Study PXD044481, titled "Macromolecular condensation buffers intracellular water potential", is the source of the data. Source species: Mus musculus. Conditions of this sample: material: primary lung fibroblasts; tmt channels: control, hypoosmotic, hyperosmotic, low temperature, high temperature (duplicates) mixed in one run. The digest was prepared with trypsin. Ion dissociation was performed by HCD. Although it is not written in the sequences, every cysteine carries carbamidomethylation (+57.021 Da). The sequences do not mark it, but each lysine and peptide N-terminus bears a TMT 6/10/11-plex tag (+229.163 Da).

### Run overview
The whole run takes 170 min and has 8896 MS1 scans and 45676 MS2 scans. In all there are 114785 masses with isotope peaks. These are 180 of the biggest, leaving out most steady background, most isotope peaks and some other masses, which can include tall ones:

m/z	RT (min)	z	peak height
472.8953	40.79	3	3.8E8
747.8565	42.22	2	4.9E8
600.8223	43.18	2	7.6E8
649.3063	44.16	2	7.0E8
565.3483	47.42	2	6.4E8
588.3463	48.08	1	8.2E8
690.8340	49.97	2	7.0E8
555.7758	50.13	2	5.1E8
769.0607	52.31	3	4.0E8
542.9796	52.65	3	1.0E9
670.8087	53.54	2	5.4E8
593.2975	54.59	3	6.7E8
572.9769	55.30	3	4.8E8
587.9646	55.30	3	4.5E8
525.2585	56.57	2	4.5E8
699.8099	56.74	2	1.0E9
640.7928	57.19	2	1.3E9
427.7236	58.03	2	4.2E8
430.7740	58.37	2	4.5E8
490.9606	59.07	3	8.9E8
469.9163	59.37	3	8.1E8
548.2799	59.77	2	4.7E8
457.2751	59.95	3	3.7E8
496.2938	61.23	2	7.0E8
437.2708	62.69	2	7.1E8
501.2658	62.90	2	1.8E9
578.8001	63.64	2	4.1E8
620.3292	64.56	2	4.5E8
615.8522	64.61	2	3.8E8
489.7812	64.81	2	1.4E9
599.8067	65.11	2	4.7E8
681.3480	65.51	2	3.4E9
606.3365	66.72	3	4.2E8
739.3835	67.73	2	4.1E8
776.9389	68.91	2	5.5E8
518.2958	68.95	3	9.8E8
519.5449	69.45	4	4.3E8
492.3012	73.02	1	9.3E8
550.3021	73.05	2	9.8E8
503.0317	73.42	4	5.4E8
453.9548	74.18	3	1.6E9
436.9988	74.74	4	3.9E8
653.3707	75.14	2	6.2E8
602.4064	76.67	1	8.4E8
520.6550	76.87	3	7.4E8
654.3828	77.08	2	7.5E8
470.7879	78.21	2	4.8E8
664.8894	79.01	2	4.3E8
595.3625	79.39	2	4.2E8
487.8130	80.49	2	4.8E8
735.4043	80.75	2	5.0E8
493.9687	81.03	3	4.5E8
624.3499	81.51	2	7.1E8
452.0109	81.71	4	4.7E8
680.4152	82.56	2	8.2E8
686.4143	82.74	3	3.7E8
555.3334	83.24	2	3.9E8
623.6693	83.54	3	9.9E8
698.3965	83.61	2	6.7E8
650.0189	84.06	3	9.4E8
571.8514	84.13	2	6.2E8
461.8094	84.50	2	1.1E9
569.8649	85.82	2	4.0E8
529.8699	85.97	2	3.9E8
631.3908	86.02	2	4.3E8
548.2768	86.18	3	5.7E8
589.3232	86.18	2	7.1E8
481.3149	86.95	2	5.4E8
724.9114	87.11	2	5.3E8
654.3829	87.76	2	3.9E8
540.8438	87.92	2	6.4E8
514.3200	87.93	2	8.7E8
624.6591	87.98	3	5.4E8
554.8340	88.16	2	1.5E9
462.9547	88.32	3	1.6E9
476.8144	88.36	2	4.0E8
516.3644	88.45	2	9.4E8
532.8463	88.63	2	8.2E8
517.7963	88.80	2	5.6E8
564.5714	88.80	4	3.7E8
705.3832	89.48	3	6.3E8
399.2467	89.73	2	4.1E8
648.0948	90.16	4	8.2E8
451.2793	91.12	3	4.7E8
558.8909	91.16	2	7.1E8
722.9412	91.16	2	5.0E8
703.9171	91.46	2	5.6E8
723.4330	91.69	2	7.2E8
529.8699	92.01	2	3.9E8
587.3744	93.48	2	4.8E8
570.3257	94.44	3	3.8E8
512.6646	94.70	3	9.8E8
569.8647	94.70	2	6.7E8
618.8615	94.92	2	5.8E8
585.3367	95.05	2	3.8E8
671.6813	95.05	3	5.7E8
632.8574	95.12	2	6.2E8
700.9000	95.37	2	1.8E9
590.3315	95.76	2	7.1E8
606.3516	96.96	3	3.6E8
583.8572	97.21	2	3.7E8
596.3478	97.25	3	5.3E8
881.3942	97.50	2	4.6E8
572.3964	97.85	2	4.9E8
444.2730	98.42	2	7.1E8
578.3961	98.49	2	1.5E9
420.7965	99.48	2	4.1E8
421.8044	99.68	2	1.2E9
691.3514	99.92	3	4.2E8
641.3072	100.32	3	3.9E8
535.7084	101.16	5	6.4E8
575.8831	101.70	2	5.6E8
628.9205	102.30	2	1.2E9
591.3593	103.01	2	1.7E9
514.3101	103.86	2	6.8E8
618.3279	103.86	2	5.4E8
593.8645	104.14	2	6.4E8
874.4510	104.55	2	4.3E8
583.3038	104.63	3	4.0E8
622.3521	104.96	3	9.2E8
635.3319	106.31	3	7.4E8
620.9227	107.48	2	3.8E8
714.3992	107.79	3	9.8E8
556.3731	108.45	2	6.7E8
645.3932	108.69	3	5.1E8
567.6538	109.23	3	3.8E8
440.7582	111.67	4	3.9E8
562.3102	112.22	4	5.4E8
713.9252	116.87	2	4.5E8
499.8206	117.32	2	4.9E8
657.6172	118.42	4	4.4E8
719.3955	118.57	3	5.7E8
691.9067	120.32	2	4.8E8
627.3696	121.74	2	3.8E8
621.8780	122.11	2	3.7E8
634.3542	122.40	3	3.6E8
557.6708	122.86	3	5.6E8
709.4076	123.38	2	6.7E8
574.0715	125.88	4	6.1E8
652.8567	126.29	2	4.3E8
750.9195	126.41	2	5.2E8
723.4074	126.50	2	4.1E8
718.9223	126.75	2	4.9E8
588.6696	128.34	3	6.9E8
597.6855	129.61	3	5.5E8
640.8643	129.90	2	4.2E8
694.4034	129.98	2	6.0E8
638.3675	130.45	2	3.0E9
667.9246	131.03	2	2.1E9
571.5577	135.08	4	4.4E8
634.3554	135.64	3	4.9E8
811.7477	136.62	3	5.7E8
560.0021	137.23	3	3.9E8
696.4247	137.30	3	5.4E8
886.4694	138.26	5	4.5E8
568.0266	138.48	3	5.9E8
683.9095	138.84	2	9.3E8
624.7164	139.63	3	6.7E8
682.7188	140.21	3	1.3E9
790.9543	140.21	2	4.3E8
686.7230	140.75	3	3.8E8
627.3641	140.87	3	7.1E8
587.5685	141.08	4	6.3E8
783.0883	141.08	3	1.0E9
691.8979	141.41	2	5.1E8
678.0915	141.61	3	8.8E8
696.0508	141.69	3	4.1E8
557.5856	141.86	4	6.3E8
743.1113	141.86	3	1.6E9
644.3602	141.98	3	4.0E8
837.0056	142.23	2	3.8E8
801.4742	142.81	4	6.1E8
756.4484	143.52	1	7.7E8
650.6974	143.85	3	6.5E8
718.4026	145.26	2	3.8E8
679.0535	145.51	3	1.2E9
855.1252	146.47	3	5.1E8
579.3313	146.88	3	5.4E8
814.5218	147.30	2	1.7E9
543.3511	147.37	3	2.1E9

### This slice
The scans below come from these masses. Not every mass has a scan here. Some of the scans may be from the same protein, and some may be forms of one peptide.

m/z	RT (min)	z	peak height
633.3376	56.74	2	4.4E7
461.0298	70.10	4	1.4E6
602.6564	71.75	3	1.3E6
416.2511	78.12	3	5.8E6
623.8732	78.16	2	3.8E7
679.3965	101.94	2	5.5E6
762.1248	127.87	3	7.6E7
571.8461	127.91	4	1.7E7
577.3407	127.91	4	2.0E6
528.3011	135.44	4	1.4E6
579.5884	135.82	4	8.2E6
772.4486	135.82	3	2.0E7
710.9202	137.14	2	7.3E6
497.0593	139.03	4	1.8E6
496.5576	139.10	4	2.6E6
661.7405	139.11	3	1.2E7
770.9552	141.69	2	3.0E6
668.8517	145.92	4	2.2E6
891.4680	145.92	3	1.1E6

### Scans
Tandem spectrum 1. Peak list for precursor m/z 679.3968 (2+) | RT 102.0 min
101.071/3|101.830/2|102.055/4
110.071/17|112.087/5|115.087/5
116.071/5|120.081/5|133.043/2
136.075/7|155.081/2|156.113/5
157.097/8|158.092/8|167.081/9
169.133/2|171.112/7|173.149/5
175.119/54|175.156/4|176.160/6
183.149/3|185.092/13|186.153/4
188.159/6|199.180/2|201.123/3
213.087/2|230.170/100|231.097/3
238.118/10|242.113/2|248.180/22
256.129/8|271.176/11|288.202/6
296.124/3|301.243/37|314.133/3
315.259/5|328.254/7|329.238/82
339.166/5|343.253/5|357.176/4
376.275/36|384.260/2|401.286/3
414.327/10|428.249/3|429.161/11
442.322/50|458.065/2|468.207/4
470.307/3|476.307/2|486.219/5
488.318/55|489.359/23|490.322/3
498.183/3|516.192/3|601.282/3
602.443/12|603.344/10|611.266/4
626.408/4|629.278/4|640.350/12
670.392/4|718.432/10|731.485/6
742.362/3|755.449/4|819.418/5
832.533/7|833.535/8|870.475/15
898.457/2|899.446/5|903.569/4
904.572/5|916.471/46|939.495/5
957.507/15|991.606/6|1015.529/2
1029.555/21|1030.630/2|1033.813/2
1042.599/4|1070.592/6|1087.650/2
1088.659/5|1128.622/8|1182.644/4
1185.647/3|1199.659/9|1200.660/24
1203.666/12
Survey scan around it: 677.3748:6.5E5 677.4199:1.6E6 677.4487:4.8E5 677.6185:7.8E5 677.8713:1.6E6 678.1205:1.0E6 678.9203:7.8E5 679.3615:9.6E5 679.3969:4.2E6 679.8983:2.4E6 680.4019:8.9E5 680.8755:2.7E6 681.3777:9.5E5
Matched peaks: 102.055 [imm(E)], 112.087 [imm(R-NH3)], 157.097 [internal-PS-CO], 158.092 [y1-NH3], 167.081 [internal-PS-H2O], 175.119 [y1], 185.092 [internal-PS], 201.123 [internal-SL], 230.170 [cleaved tag], 271.176 [y2-NH3], 288.202 [y2], 296.124 [internal-PSE-H2O], 301.243 [a1], 314.133 [internal-PSE], 329.238 [b1], 384.260 [y3-NH3], 401.286 [y3], 414.327 [a2], 429.161 [internal-PSED], 442.322 [b2], 470.307 [y4-H2O], 488.318 [y4], 516.192 [internal-PSEDS], 603.344 [y5], 626.408 [b4], 629.278 [internal-PSEDSL], 670.392 [prec-H2O^2], 755.449 [b5], 819.418 [y7], 870.475 [b6], 898.457 [y8-H2O], 899.446 [y8-NH3], 916.471 [y8], 939.495 [b7-H2O], 957.507 [b7], 1029.555 [y9], 1042.599 [a8], 1070.592 [b8]
Sequence: VIPSEDSLIR
Certainty: confident
Protein: Phosphatidate phosphatase LPIN2 (Lpin2, Q99PI5)

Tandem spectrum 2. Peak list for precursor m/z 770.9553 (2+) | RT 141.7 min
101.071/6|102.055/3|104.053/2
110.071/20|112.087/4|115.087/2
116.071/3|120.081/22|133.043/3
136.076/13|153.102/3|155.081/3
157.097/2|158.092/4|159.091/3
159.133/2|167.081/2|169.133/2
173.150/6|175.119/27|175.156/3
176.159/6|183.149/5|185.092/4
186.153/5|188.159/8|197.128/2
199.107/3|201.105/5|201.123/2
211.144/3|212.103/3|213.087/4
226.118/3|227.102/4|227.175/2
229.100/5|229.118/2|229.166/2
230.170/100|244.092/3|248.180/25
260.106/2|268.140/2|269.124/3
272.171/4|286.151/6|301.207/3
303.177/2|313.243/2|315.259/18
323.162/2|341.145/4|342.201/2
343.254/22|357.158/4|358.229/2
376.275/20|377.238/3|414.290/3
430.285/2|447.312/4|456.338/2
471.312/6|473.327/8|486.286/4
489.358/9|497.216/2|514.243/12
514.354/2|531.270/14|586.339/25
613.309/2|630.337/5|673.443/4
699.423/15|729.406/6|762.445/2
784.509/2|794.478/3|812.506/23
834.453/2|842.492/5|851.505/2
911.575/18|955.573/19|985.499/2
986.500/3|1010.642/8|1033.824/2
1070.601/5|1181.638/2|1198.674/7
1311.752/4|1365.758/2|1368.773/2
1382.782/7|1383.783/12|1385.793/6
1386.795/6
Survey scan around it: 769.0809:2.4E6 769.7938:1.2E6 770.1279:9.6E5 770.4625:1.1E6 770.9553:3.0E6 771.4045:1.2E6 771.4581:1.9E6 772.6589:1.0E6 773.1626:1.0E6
Matched peaks: 101.071 [imm(Q)], 104.053 [imm(M)], 112.087 [imm(R-NH3)], 158.092 [y1-NH3], 175.119 [y1], 230.170 [cleaved tag], 286.151 [y2-NH3], 303.177 [y2], 315.259 [a1], 342.201 [internal-DLL], 343.254 [b1], 357.158 [internal-PMQ], 471.312 [b2], 514.243 [y4-NH3], 531.270 [y4], 586.339 [b3], 613.309 [y5-NH3], 630.337 [y5], 699.423 [b4], 729.406 [y6], 762.445 [prec-NH3^2], 784.509 [a5], 812.506 [b5], 842.492 [y7], 911.575 [b6], 955.573 [y8], 1010.642 [b7], 1070.601 [y9], 1181.638 [y10-NH3]
Sequence: LQDLLVVPMQR
Certainty: confident
Protein: Guanine nucleotide exchange factor VAV2 (Vav2, Q60992)

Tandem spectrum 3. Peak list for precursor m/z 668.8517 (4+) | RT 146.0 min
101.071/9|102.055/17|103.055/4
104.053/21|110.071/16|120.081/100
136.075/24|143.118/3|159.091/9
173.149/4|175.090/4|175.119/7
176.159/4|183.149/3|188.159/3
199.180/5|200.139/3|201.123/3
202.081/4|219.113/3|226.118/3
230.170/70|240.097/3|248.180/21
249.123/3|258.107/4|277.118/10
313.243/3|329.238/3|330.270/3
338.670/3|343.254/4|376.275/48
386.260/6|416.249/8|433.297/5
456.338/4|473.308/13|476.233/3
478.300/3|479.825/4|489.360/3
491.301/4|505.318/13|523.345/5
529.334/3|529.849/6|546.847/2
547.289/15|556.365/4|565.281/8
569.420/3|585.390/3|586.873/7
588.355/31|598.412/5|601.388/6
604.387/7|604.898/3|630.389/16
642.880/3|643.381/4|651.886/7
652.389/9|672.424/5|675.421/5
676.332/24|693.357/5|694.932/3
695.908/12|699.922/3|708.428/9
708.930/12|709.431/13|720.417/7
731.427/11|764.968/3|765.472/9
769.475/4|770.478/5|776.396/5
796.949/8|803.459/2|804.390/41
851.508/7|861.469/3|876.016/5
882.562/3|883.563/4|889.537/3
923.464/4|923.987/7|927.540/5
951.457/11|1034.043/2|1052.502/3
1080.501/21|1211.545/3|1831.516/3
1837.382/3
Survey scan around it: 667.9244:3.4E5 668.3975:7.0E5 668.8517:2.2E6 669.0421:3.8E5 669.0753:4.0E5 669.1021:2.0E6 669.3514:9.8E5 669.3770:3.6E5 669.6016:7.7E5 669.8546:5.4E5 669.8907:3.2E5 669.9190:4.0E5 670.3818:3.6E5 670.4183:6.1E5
Matched peaks: 101.071 [imm(Q)], 102.055 [imm(E)], 104.053 [imm(M)], 120.081 [imm(F)], 159.091 [imm(W)], 202.081 [internal-SN], 230.170 [cleaved tag], 240.097 [internal-EQ-H2O], 249.123 [internal-FE-CO], 258.107 [internal-EQ], 277.118 [internal-FE], 376.275 [y1], 416.249 [b1], 473.308 [y4^2], 491.301 [y2], 529.849 [y5^2], 547.289 [b2], 585.390 [internal-NIK], 586.873 [y6^2], 588.355 [y3], 630.389 [y7^2], 672.424 [internal-SNIK], 676.332 [b3], 695.908 [y8^2], 731.427 [y9^2], 776.396 [a4], 796.949 [y10^2], 804.390 [b4], 861.469 [y11^2], 923.464 [a5], 951.457 [b5], 1052.502 [a6], 1080.501 [b6], 1211.545 [b7]
Sequence: WMEQFEMAMSNIKPDK
Certainty: confident
Protein: Guanine nucleotide exchange factor VAV2 (Vav2, Q60992)

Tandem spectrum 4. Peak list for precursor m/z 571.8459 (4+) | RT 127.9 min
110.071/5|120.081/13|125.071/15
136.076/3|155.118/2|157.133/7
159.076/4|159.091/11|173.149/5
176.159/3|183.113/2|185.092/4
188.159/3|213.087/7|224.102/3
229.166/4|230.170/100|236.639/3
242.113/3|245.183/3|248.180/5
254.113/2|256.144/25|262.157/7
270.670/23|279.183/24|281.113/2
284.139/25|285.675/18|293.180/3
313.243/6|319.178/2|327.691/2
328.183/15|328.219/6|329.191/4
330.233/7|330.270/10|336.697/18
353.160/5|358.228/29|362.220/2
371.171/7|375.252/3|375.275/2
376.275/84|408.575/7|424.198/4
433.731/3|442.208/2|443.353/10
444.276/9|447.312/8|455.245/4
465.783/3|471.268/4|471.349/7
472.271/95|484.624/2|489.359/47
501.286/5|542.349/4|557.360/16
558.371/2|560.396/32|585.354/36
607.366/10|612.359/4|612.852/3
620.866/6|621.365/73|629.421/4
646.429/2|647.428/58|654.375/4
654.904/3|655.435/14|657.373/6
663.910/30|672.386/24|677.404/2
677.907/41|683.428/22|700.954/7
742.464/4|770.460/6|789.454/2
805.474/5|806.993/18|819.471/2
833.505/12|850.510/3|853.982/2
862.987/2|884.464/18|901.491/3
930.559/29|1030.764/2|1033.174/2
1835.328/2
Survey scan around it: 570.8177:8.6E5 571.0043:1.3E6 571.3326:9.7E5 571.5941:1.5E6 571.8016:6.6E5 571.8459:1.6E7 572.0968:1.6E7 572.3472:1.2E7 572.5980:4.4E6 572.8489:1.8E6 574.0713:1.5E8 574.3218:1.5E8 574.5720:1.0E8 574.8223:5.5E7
Matched peaks: 159.076 [internal-SA], 159.091 [imm(W)], 185.092 [internal-SP], 213.087 [internal-PD], 230.170 [cleaved tag], 245.183 [y2^2], 256.144 [internal-PW-CO], 284.139 [internal-PW], 330.233 [a1], 353.160 [internal-PWS-H2O], 358.228 [b1], 371.171 [internal-PWS], 376.275 [y1], 442.208 [internal-PWSA], 444.276 [a2], 455.245 [b2-NH3], 465.783 [y6^2], 471.349 [y2-H2O], 472.271 [b2], 489.359 [y2], 557.360 [a3], 560.396 [y3], 585.354 [b3], 612.359 [b7-H2O^2], 612.852 [b7-NH3^2], 621.365 [b7^2], 629.421 [y4-H2O], 647.428 [y4], 654.375 [b4-H2O], 657.373 [internal-SPDK], 672.386 [b4], 677.907 [b8^2], 683.428 [internal-PDKI], 700.954 [y8^2], 806.993 [y10^2], 819.471 [b10^2], 833.505 [y5], 850.510 [y11^2], 853.982 [b11-H2O^2], 862.987 [b11^2], 884.464 [b6], 930.559 [y6]
Sequence: QNISPDKIPWSALK
Certainty: confident
Protein: Cytoplasmic dynein 1 heavy chain 1 (Dync1h1, Q9JHU4)

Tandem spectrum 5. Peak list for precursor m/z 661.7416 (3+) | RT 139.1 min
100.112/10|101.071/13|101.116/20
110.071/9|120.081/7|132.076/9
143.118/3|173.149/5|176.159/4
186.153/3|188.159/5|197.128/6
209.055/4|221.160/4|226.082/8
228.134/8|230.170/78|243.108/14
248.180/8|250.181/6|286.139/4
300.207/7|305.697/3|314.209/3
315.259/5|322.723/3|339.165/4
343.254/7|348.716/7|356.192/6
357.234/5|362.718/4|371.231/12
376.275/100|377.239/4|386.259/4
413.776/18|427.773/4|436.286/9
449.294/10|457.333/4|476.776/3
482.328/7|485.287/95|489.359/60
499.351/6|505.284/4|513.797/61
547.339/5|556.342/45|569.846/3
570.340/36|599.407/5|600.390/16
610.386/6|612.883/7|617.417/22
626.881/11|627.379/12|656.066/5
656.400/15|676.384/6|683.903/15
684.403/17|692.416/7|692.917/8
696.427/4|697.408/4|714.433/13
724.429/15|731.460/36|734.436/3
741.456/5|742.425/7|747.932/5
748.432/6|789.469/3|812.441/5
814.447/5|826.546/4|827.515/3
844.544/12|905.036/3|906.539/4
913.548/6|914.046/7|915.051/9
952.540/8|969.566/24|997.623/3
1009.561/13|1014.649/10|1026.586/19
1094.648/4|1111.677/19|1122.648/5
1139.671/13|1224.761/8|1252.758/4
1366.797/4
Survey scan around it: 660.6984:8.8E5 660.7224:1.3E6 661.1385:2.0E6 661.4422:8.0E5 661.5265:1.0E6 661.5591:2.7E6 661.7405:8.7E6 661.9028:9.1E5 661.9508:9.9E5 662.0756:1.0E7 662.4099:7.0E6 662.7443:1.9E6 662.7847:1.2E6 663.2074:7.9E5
Matched peaks: 101.071 [imm(Q)], 228.134 [internal-NL], 230.170 [cleaved tag], 243.108 [internal-QN], 250.181 [b2^2], 286.139 [internal-LDG], 305.697 [b3-NH3^2], 314.209 [b3^2], 315.259 [a1], 343.254 [b1], 356.192 [internal-QNL], 362.718 [b4-NH3^2], 371.231 [b4^2], 376.275 [y1], 427.773 [b5^2], 476.776 [b6-NH3^2], 482.328 [b2-NH3], 485.287 [b6^2], 489.359 [y2], 499.351 [b2], 505.284 [b7-NH3^2], 513.797 [b7^2], 556.342 [y8-H2O^2], 570.340 [b8^2], 599.407 [y3-H2O], 600.390 [y3-NH3], 610.386 [b3-NH3], 612.883 [y9-H2O^2], 617.417 [y3], 626.881 [b9^2], 627.379 [b9^2 13C], 656.066 [prec-NH3^3], 683.903 [b10^2], 684.403 [b10^2 13C], 714.433 [y4-NH3], 724.429 [b4-NH3], 731.460 [y4], 741.456 [b4], 747.932 [b11^2], 748.432 [b11^2 13C], 827.515 [y5-NH3], 844.544 [y5], 952.540 [b6-NH3], 969.566 [b6], 997.623 [y7-NH3], 1009.561 [b7-NH3], 1014.649 [y7], 1026.586 [b7], 1111.677 [a8], 1122.648 [b8-NH3], 1139.671 [b8], 1224.761 [a9], 1252.758 [b9], 1366.797 [b10]
Sequence: LRQNLDGLLNQLK
Certainty: confident
Protein: Cytoplasmic dynein 1 heavy chain 1 (Dync1h1, Q9JHU4)

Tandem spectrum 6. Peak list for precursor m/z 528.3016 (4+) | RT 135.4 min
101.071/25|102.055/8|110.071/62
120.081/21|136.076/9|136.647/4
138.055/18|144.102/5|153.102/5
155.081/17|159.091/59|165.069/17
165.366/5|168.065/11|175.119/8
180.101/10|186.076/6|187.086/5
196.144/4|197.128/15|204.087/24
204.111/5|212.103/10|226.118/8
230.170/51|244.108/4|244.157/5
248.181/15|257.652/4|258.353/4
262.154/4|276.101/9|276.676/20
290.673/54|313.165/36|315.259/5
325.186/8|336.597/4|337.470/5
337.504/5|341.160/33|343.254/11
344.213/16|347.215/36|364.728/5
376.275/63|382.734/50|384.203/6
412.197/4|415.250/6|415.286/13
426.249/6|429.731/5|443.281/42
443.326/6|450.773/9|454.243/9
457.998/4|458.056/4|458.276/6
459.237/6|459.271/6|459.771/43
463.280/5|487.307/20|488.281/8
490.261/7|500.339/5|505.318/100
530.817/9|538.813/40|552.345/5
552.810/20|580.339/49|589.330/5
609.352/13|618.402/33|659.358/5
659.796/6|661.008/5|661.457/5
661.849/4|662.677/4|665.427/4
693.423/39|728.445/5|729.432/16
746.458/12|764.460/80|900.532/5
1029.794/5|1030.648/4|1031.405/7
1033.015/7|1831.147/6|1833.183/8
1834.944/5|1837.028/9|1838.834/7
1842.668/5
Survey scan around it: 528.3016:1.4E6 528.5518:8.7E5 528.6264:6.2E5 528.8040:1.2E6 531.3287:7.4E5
Matched peaks: 101.071 [imm(Q)], 102.055 [imm(E)], 110.071 [imm(H)], 155.081 [internal-PG], 159.091 [imm(W)], 226.118 [internal-APG], 230.170 [cleaved tag], 244.108 [internal-GW], 244.157 [y2-H2O^2], 276.101 [internal-M[+15.9949]Q], 290.673 [b3^2], 341.160 [internal-PGW], 344.213 [b1], 347.215 [b4^2], 364.728 [y4-H2O^2], 376.275 [y1], 382.734 [b5^2], 412.197 [internal-APGW], 415.286 [a2], 443.281 [b2], 454.243 [internal-PGWL], 459.771 [b7^2], 487.307 [y2-H2O], 505.318 [y2], 552.345 [a3], 552.810 [b8^2], 580.339 [b3], 609.352 [b9^2], 618.402 [y3], 665.427 [a4], 693.423 [b4], 728.445 [y4-H2O], 729.432 [y4-NH3], 746.458 [y4], 764.460 [b5]
Sequence: NVHLAPGWLM[+15.9949]QLEK
Certainty: confident
Protein: Cytoplasmic dynein 1 heavy chain 1 (Dync1h1, Q9JHU4)

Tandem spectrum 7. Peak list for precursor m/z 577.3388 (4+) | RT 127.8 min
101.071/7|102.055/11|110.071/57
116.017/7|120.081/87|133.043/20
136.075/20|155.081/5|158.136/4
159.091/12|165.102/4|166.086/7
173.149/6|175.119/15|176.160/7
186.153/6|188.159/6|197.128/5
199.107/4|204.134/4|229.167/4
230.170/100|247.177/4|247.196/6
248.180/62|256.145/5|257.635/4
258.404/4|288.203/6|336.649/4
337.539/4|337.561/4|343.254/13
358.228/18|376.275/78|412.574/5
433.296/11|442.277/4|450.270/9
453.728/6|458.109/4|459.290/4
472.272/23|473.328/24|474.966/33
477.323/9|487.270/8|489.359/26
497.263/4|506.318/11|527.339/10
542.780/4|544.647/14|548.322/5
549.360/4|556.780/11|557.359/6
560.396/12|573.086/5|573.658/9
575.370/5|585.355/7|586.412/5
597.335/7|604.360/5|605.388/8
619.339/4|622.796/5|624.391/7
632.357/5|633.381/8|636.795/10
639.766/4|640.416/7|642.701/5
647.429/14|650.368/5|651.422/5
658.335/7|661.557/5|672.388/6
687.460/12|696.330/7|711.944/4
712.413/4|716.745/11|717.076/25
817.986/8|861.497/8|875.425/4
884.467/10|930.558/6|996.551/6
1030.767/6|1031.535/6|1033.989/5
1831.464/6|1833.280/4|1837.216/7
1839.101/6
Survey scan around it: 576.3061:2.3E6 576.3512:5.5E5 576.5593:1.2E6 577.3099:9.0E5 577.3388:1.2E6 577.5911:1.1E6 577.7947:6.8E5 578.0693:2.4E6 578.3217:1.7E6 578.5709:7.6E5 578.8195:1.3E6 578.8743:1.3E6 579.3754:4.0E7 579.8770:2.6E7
Matched peaks: none
Sequence: unassigned

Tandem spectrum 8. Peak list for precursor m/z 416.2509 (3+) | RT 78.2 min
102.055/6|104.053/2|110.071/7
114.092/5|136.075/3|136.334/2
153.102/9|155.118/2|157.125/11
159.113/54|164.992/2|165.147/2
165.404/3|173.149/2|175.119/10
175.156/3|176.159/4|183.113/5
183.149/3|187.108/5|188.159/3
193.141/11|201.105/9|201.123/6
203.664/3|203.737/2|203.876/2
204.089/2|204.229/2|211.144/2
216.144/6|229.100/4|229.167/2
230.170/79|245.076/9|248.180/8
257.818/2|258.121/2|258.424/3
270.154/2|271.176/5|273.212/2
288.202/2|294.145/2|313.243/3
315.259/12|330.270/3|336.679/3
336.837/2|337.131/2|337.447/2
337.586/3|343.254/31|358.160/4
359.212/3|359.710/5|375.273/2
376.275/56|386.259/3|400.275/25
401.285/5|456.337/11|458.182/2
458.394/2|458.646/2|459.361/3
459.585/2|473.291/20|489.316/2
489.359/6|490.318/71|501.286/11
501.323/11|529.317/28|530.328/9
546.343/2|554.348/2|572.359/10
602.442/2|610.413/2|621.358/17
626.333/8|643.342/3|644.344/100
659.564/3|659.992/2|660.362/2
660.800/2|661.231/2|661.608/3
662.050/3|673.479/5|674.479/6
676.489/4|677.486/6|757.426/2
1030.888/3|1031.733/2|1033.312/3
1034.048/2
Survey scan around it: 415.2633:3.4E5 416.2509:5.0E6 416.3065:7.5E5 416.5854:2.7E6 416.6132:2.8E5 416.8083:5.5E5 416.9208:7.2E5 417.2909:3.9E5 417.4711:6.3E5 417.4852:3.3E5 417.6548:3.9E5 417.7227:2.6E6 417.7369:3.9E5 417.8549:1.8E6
Matched peaks: 102.055 [imm(E)], 230.170 [cleaved tag], 245.076 [internal-ED], 315.259 [a1], 343.254 [b1], 358.160 [internal-EDL], 376.275 [y1], 400.275 [b2], 473.291 [y2-NH3], 490.318 [y2], 501.323 [a3], 529.317 [b3], 626.333 [b4-H2O], 644.344 [b4], 757.426 [b5]
Sequence: LGEDLNK
Certainty: confident
Protein: Cytoplasmic dynein 1 heavy chain 1 (Dync1h1, Q9JHU4)

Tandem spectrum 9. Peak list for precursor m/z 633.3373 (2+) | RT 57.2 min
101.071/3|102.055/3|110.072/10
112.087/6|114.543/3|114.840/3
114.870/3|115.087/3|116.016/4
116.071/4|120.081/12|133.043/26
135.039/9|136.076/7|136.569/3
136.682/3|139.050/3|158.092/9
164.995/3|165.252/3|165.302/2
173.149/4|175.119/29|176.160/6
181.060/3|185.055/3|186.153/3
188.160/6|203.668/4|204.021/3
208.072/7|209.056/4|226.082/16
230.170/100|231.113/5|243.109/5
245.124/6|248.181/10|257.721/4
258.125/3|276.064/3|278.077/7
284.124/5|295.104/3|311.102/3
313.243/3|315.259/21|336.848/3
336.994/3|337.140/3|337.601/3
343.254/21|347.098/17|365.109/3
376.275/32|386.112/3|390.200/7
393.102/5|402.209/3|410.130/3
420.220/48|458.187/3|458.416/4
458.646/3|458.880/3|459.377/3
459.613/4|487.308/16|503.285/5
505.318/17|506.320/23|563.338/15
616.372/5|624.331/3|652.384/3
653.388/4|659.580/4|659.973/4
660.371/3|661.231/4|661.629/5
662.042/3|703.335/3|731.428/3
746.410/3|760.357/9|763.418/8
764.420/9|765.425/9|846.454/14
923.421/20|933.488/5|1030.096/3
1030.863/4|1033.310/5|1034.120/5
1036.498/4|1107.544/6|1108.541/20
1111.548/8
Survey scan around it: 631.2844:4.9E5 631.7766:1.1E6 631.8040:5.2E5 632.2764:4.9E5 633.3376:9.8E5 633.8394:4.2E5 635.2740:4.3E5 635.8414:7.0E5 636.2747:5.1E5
Matched peaks: 112.087 [imm(R-NH3)], 136.076 [imm(Y)], 158.092 [y1-NH3], 175.119 [y1], 230.170 [cleaved tag], 245.124 [y2-NH3], 284.124 [internal-PAD], 315.259 [a1], 343.254 [b1], 402.209 [y4-H2O], 420.220 [y4], 506.320 [b2], 563.338 [b3], 624.331 [prec-H2O^2], 703.335 [y7], 731.428 [b5], 760.357 [y8], 846.454 [b6], 923.421 [y9], 933.488 [b7]
Sequence: IYGPADSASR
Certainty: confident
Protein: Plexin domain-containing protein 2 (Plxdc2, Q9DC11)

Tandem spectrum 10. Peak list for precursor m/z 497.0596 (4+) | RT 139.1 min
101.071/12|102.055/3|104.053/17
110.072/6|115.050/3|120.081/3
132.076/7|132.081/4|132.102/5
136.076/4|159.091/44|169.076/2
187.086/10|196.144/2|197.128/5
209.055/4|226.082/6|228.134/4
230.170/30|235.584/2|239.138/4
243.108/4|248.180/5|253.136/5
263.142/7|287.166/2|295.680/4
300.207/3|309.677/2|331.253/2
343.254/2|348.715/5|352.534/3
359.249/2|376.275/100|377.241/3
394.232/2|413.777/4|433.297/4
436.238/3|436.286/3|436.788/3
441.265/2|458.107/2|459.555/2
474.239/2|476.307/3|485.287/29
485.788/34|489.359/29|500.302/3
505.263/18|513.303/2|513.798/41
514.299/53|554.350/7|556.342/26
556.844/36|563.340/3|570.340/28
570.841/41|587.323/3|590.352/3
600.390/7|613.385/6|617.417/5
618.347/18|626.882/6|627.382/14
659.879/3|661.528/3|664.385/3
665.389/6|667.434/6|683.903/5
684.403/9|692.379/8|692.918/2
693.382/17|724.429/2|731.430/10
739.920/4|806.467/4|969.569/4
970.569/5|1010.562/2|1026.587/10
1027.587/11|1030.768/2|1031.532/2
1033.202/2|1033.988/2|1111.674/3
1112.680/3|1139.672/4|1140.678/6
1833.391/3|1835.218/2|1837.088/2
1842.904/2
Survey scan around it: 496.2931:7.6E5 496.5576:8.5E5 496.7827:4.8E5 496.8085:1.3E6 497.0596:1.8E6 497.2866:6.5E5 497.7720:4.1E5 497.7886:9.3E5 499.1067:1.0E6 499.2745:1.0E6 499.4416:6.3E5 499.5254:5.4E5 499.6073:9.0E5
Matched peaks: 101.071 [imm(Q)], 230.170 [cleaved tag], 343.254 [b1], 359.249 [y1-NH3], 376.275 [y1], 485.287 [b6^2], 485.788 [b6^2 13C], 489.359 [y2], 513.798 [b7^2], 514.299 [b7^2 13C], 556.342 [y8-H2O^2], 556.844 [y8-H2O^2 13C], 570.340 [b8^2], 570.841 [b8^2 13C], 600.390 [y3-NH3], 617.417 [y3], 626.882 [b9^2], 627.382 [b9^2 13C], 683.903 [b10^2], 684.403 [b10^2 13C], 724.429 [b4-NH3], 969.569 [b6], 970.569 [b6 13C], 1026.587 [b7], 1027.587 [b7 13C], 1111.674 [y8-H2O], 1112.680 [y8-H2O 13C], 1139.672 [b8], 1140.678 [b8 13C]
Sequence: LRQNLDGLLNQLK as its M+2 isotope
Certainty: confident
Protein: Cytoplasmic dynein 1 heavy chain 1 (Dync1h1, Q9JHU4)

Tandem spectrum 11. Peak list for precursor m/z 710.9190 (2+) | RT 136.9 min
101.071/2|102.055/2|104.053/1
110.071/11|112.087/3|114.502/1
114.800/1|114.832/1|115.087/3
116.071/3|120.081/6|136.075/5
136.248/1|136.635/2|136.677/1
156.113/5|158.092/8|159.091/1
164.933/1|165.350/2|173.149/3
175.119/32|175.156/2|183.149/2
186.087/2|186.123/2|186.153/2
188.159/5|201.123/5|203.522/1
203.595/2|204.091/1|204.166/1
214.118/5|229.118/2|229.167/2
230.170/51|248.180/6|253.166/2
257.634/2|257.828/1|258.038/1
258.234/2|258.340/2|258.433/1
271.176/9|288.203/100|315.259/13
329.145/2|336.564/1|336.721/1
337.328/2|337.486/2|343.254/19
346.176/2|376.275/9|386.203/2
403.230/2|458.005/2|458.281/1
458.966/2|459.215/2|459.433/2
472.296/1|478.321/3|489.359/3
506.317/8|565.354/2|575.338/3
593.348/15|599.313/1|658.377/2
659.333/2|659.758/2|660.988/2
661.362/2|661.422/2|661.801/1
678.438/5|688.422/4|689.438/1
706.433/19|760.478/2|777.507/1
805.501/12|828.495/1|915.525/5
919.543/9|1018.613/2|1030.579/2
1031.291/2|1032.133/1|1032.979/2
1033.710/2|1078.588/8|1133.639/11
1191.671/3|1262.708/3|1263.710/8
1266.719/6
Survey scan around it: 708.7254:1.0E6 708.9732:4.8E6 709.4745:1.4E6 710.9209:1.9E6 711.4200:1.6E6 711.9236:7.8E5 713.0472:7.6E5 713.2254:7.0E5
Matched peaks: 112.087 [imm(R-NH3)], 136.075 [imm(Y)], 158.092 [y1-NH3], 175.119 [y1], 186.123 [internal-VN-CO], 201.123 [internal-SL], 214.118 [internal-VN], 229.118 [internal-DL], 230.170 [cleaved tag], 271.176 [y2-NH3], 288.203 [y2], 315.259 [a1], 329.145 [internal-NVD], 343.254 [b1], 386.203 [y3-NH3], 403.230 [y3], 478.321 [a2], 506.317 [b2], 565.354 [a3], 575.338 [b3-H2O], 593.348 [b3], 599.313 [y5-NH3], 678.438 [a4], 688.422 [b4-H2O], 706.433 [b4], 777.507 [a5], 805.501 [b5], 828.495 [y7], 915.525 [y8], 919.543 [b6], 1018.613 [b7], 1078.588 [y9], 1133.639 [b8]
Sequence: LYSLVNVDLR
Certainty: confident
Protein: Nischarin (Nisch, Q80TM9)

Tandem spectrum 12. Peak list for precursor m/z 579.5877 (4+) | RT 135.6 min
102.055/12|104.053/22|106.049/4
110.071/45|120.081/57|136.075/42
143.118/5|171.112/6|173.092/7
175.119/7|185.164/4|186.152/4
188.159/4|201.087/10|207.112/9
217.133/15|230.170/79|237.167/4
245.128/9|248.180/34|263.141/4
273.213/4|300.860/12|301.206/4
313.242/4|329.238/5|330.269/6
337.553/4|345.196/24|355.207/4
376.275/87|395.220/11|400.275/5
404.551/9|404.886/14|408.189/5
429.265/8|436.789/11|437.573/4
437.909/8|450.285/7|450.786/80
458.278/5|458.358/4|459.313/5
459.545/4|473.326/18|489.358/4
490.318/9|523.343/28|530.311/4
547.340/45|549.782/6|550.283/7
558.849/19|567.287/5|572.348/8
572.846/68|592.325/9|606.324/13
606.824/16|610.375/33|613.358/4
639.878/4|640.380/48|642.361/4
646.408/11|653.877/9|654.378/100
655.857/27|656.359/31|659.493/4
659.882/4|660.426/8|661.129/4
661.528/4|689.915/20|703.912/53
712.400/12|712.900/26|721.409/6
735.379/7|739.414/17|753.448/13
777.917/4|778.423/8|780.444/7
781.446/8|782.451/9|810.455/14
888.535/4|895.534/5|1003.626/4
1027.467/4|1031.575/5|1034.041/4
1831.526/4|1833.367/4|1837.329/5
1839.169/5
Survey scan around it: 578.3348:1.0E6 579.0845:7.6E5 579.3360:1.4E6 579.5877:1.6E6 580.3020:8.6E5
Matched peaks: 102.055 [imm(E)], 120.081 [imm(F)], 136.075 [imm(Y)], 143.118 [internal-VA-CO], 171.112 [internal-VA], 173.092 [internal-AE-CO], 201.087 [internal-AE], 217.133 [internal-PF-CO], 230.170 [cleaved tag], 245.128 [internal-PF], 273.213 [a1], 301.206 [b1], 376.275 [y1], 408.189 [internal-PFY], 429.265 [b2], 450.786 [b4^2], 523.343 [y2], 572.846 [b6^2], 606.324 [internal-PFYVV], 610.375 [y3], 654.378 [b7^2], 703.912 [b8^2], 721.409 [y4-H2O], 739.414 [y4], 753.448 [b9^2], 780.444 [b10-NH3^2], 810.455 [y5]
Sequence: AQNKPFYVVAESFK
Certainty: confident
Protein: Translation initiation factor eIF2B subunit alpha (Eif2b1, Q99LC8)

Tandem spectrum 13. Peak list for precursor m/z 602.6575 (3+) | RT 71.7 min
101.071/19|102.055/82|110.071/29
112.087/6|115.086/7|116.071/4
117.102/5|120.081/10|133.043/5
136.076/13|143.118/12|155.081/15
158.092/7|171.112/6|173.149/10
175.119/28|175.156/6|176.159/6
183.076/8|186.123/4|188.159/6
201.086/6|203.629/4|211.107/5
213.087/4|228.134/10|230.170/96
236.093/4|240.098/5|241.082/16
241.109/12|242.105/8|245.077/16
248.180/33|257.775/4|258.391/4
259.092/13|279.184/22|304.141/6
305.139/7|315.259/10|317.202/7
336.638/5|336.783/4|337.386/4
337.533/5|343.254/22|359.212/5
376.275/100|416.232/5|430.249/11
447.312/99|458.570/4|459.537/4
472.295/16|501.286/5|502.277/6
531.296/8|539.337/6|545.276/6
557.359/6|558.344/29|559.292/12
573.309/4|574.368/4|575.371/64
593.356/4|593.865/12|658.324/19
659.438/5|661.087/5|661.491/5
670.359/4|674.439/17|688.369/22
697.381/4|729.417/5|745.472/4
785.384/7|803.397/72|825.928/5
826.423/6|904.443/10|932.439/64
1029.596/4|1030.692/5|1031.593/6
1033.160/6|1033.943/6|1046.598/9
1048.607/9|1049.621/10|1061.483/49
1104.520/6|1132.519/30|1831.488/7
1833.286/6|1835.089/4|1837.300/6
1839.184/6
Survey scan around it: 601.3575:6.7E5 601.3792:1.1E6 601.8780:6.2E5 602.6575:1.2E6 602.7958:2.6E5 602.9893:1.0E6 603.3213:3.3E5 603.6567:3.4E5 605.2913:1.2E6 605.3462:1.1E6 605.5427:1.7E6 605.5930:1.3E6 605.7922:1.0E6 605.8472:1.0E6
Matched peaks: 101.071 [imm(Q)], 102.055 [imm(E)], 143.118 [internal-AV-CO], 171.112 [internal-AV], 183.076 [internal-EA-H2O], 201.086 [internal-EA], 228.134 [internal-VQ], 230.170 [cleaved tag], 241.082 [internal-EE-H2O], 245.077 [internal-DE], 259.092 [internal-EE], 315.259 [a1], 343.254 [b1], 376.275 [y1], 447.312 [y2], 472.295 [b2], 557.359 [y3-H2O], 558.344 [y3-NH3], 575.371 [y3], 670.359 [b4-H2O], 674.439 [y4], 688.369 [b4], 745.472 [y5], 785.384 [b5-H2O], 803.397 [b5], 904.443 [a6], 932.439 [b6], 1061.483 [b7], 1104.520 [a8], 1132.519 [b8]
Sequence: IEESDEEAVQAK
Certainty: confident
Protein: Lysine-specific demethylase 2A (Kdm2a, P59997)

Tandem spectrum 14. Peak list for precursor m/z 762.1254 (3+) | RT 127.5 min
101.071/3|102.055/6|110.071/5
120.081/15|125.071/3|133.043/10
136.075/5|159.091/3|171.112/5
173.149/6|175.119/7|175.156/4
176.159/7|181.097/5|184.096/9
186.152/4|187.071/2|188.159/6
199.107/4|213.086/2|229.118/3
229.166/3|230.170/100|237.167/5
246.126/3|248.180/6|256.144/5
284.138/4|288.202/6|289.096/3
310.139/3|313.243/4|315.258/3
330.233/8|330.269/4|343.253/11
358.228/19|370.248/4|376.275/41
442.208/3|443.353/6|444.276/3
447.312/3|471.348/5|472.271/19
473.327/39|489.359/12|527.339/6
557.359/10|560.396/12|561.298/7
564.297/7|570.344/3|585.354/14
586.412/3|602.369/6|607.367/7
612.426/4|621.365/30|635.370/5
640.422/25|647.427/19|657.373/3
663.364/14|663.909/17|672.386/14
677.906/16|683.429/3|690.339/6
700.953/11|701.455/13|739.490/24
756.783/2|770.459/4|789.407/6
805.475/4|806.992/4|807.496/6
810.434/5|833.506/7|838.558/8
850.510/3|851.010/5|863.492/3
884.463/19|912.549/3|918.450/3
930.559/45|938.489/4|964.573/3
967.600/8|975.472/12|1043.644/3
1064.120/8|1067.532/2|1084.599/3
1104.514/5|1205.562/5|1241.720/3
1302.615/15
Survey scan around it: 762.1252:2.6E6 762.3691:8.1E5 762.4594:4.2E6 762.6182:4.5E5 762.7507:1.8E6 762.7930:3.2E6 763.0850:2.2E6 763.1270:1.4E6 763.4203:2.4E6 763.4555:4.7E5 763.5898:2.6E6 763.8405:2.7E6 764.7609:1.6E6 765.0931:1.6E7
Same neutral mass as scan 4, in a different charge state and at about the same time. The peaks in common include that scan's y2, y3, y4, y5, y6, y8^2, y10^2 and y11^2.
Matched peaks: 101.071 [imm(Q)], 159.091 [imm(W)], 230.170 [cleaved tag], 330.233 [a1], 358.228 [b1], 376.275 [y1], 442.208 [internal-PWSA], 444.276 [a2], 471.348 [y2-H2O], 472.271 [b2], 489.359 [y2], 557.359 [a3], 560.396 [y3], 570.344 [internal-PDK], 585.354 [b3], 621.365 [b7^2], 647.427 [y4], 657.373 [internal-SPDK], 672.386 [b4], 677.906 [b8^2], 683.429 [internal-PDKI], 700.953 [y8^2], 701.455 [y8^2 13C], 806.992 [y10^2], 807.496 [y10^2 13C], 833.506 [y5], 850.510 [y11^2], 851.010 [y11^2 13C], 884.463 [b6], 912.549 [y6-H2O], 930.559 [y6], 1043.644 [y7], 1241.720 [b7]
Sequence: QNISPDKIPWSALK
Certainty: confident
Protein: Cytoplasmic dynein 1 heavy chain 1 (Dync1h1, Q9JHU4)

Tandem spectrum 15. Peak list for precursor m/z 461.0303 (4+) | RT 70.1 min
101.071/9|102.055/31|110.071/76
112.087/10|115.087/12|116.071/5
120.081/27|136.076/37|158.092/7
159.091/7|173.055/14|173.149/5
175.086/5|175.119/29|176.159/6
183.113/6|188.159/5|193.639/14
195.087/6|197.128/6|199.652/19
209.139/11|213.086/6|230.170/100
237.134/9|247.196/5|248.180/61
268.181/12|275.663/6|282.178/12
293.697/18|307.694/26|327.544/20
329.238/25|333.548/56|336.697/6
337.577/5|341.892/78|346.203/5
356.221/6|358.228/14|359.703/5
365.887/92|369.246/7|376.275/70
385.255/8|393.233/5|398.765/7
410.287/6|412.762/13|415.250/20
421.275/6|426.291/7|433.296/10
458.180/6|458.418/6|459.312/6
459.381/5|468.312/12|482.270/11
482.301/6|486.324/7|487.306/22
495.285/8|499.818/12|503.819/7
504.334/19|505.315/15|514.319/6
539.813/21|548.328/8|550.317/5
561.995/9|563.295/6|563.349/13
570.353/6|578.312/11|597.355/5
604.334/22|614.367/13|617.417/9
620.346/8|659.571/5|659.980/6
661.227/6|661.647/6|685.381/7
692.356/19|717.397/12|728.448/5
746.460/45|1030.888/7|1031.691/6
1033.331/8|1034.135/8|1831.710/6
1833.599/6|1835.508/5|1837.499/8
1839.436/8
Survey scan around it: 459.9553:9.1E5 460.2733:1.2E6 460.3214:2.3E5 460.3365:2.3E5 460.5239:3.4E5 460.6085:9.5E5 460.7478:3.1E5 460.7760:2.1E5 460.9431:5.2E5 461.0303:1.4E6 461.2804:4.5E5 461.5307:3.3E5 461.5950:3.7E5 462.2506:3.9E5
Matched peaks: 101.071 [imm(Q)], 102.055 [imm(E)], 112.087 [imm(R-NH3)], 193.639 [b1^2], 230.170 [cleaved tag], 307.694 [b3^2], 327.544 [b6^3], 356.221 [b4^2], 365.887 [b7^3], 376.275 [y1], 412.762 [b5^2], 468.312 [b2-NH3], 482.270 [internal-PLRN[+0.9840]], 482.301 [b6-NH3^2], 486.324 [y2-H2O], 487.306 [y2-NH3], 504.334 [y2], 539.813 [b7-NH3^2], 548.328 [b7^2], 597.355 [b3-NH3], 604.334 [b8-NH3^2], 614.367 [y8^2], 617.417 [y3], 728.448 [y4-H2O], 746.460 [y4]
Sequence: RVEPLRN[+0.9840]ELQK
Certainty: fairly confident
Protein: Cytoplasmic dynein 1 heavy chain 1 (Dync1h1, Q9JHU4)

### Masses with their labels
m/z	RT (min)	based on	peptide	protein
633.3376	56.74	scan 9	IYGPADSASR	Plxdc2
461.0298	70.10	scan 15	RVEPLRN[+0.9840]ELQK	Dync1h1
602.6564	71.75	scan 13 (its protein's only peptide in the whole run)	IEESDEEAVQAK	Kdm2a (rests on one peptide)
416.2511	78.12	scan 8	LGEDLNK	Dync1h1
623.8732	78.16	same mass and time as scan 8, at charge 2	LGEDLNK	Dync1h1
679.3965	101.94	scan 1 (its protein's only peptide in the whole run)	VIPSEDSLIR	Lpin2 (rests on one peptide)
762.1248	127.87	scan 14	QNISPDKIPWSALK	Dync1h1
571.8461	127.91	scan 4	QNISPDKIPWSALK	Dync1h1
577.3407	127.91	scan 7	unknown	-
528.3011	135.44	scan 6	NVHLAPGWLM[+15.9949]QLEK	Dync1h1
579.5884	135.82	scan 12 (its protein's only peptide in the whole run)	AQNKPFYVVAESFK	Eif2b1 (rests on one peptide)
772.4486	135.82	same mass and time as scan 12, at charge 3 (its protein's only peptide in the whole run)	AQNKPFYVVAESFK	Eif2b1 (rests on one peptide)
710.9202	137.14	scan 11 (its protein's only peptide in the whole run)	LYSLVNVDLR	Nisch (rests on one peptide)
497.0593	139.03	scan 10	LRQNLDGLLNQLK as its M+2 isotope	Dync1h1
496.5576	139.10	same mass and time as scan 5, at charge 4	LRQNLDGLLNQLK	Dync1h1
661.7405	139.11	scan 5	LRQNLDGLLNQLK	Dync1h1
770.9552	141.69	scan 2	LQDLLVVPMQR	Vav2
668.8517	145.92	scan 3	WMEQFEMAMSNIKPDK	Vav2
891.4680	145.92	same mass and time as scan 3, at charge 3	WMEQFEMAMSNIKPDK	Vav2

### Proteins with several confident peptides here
- Scans 2 and 3: 2 peptides of Guanine nucleotide exchange factor VAV2 (Vav2, Q60992). These scans cover residues 320-330 and 493-508 of its 868 residues.
- Scans 4, 5, 6, 8, 10, 14 and 15: 5 peptides of Cytoplasmic dynein 1 heavy chain 1 (Dync1h1, Q9JHU4). These scans cover residues 1070-1076, 1357-1369, 3406-3416, 4096-4109 and 4229-4242 of its 4644 residues.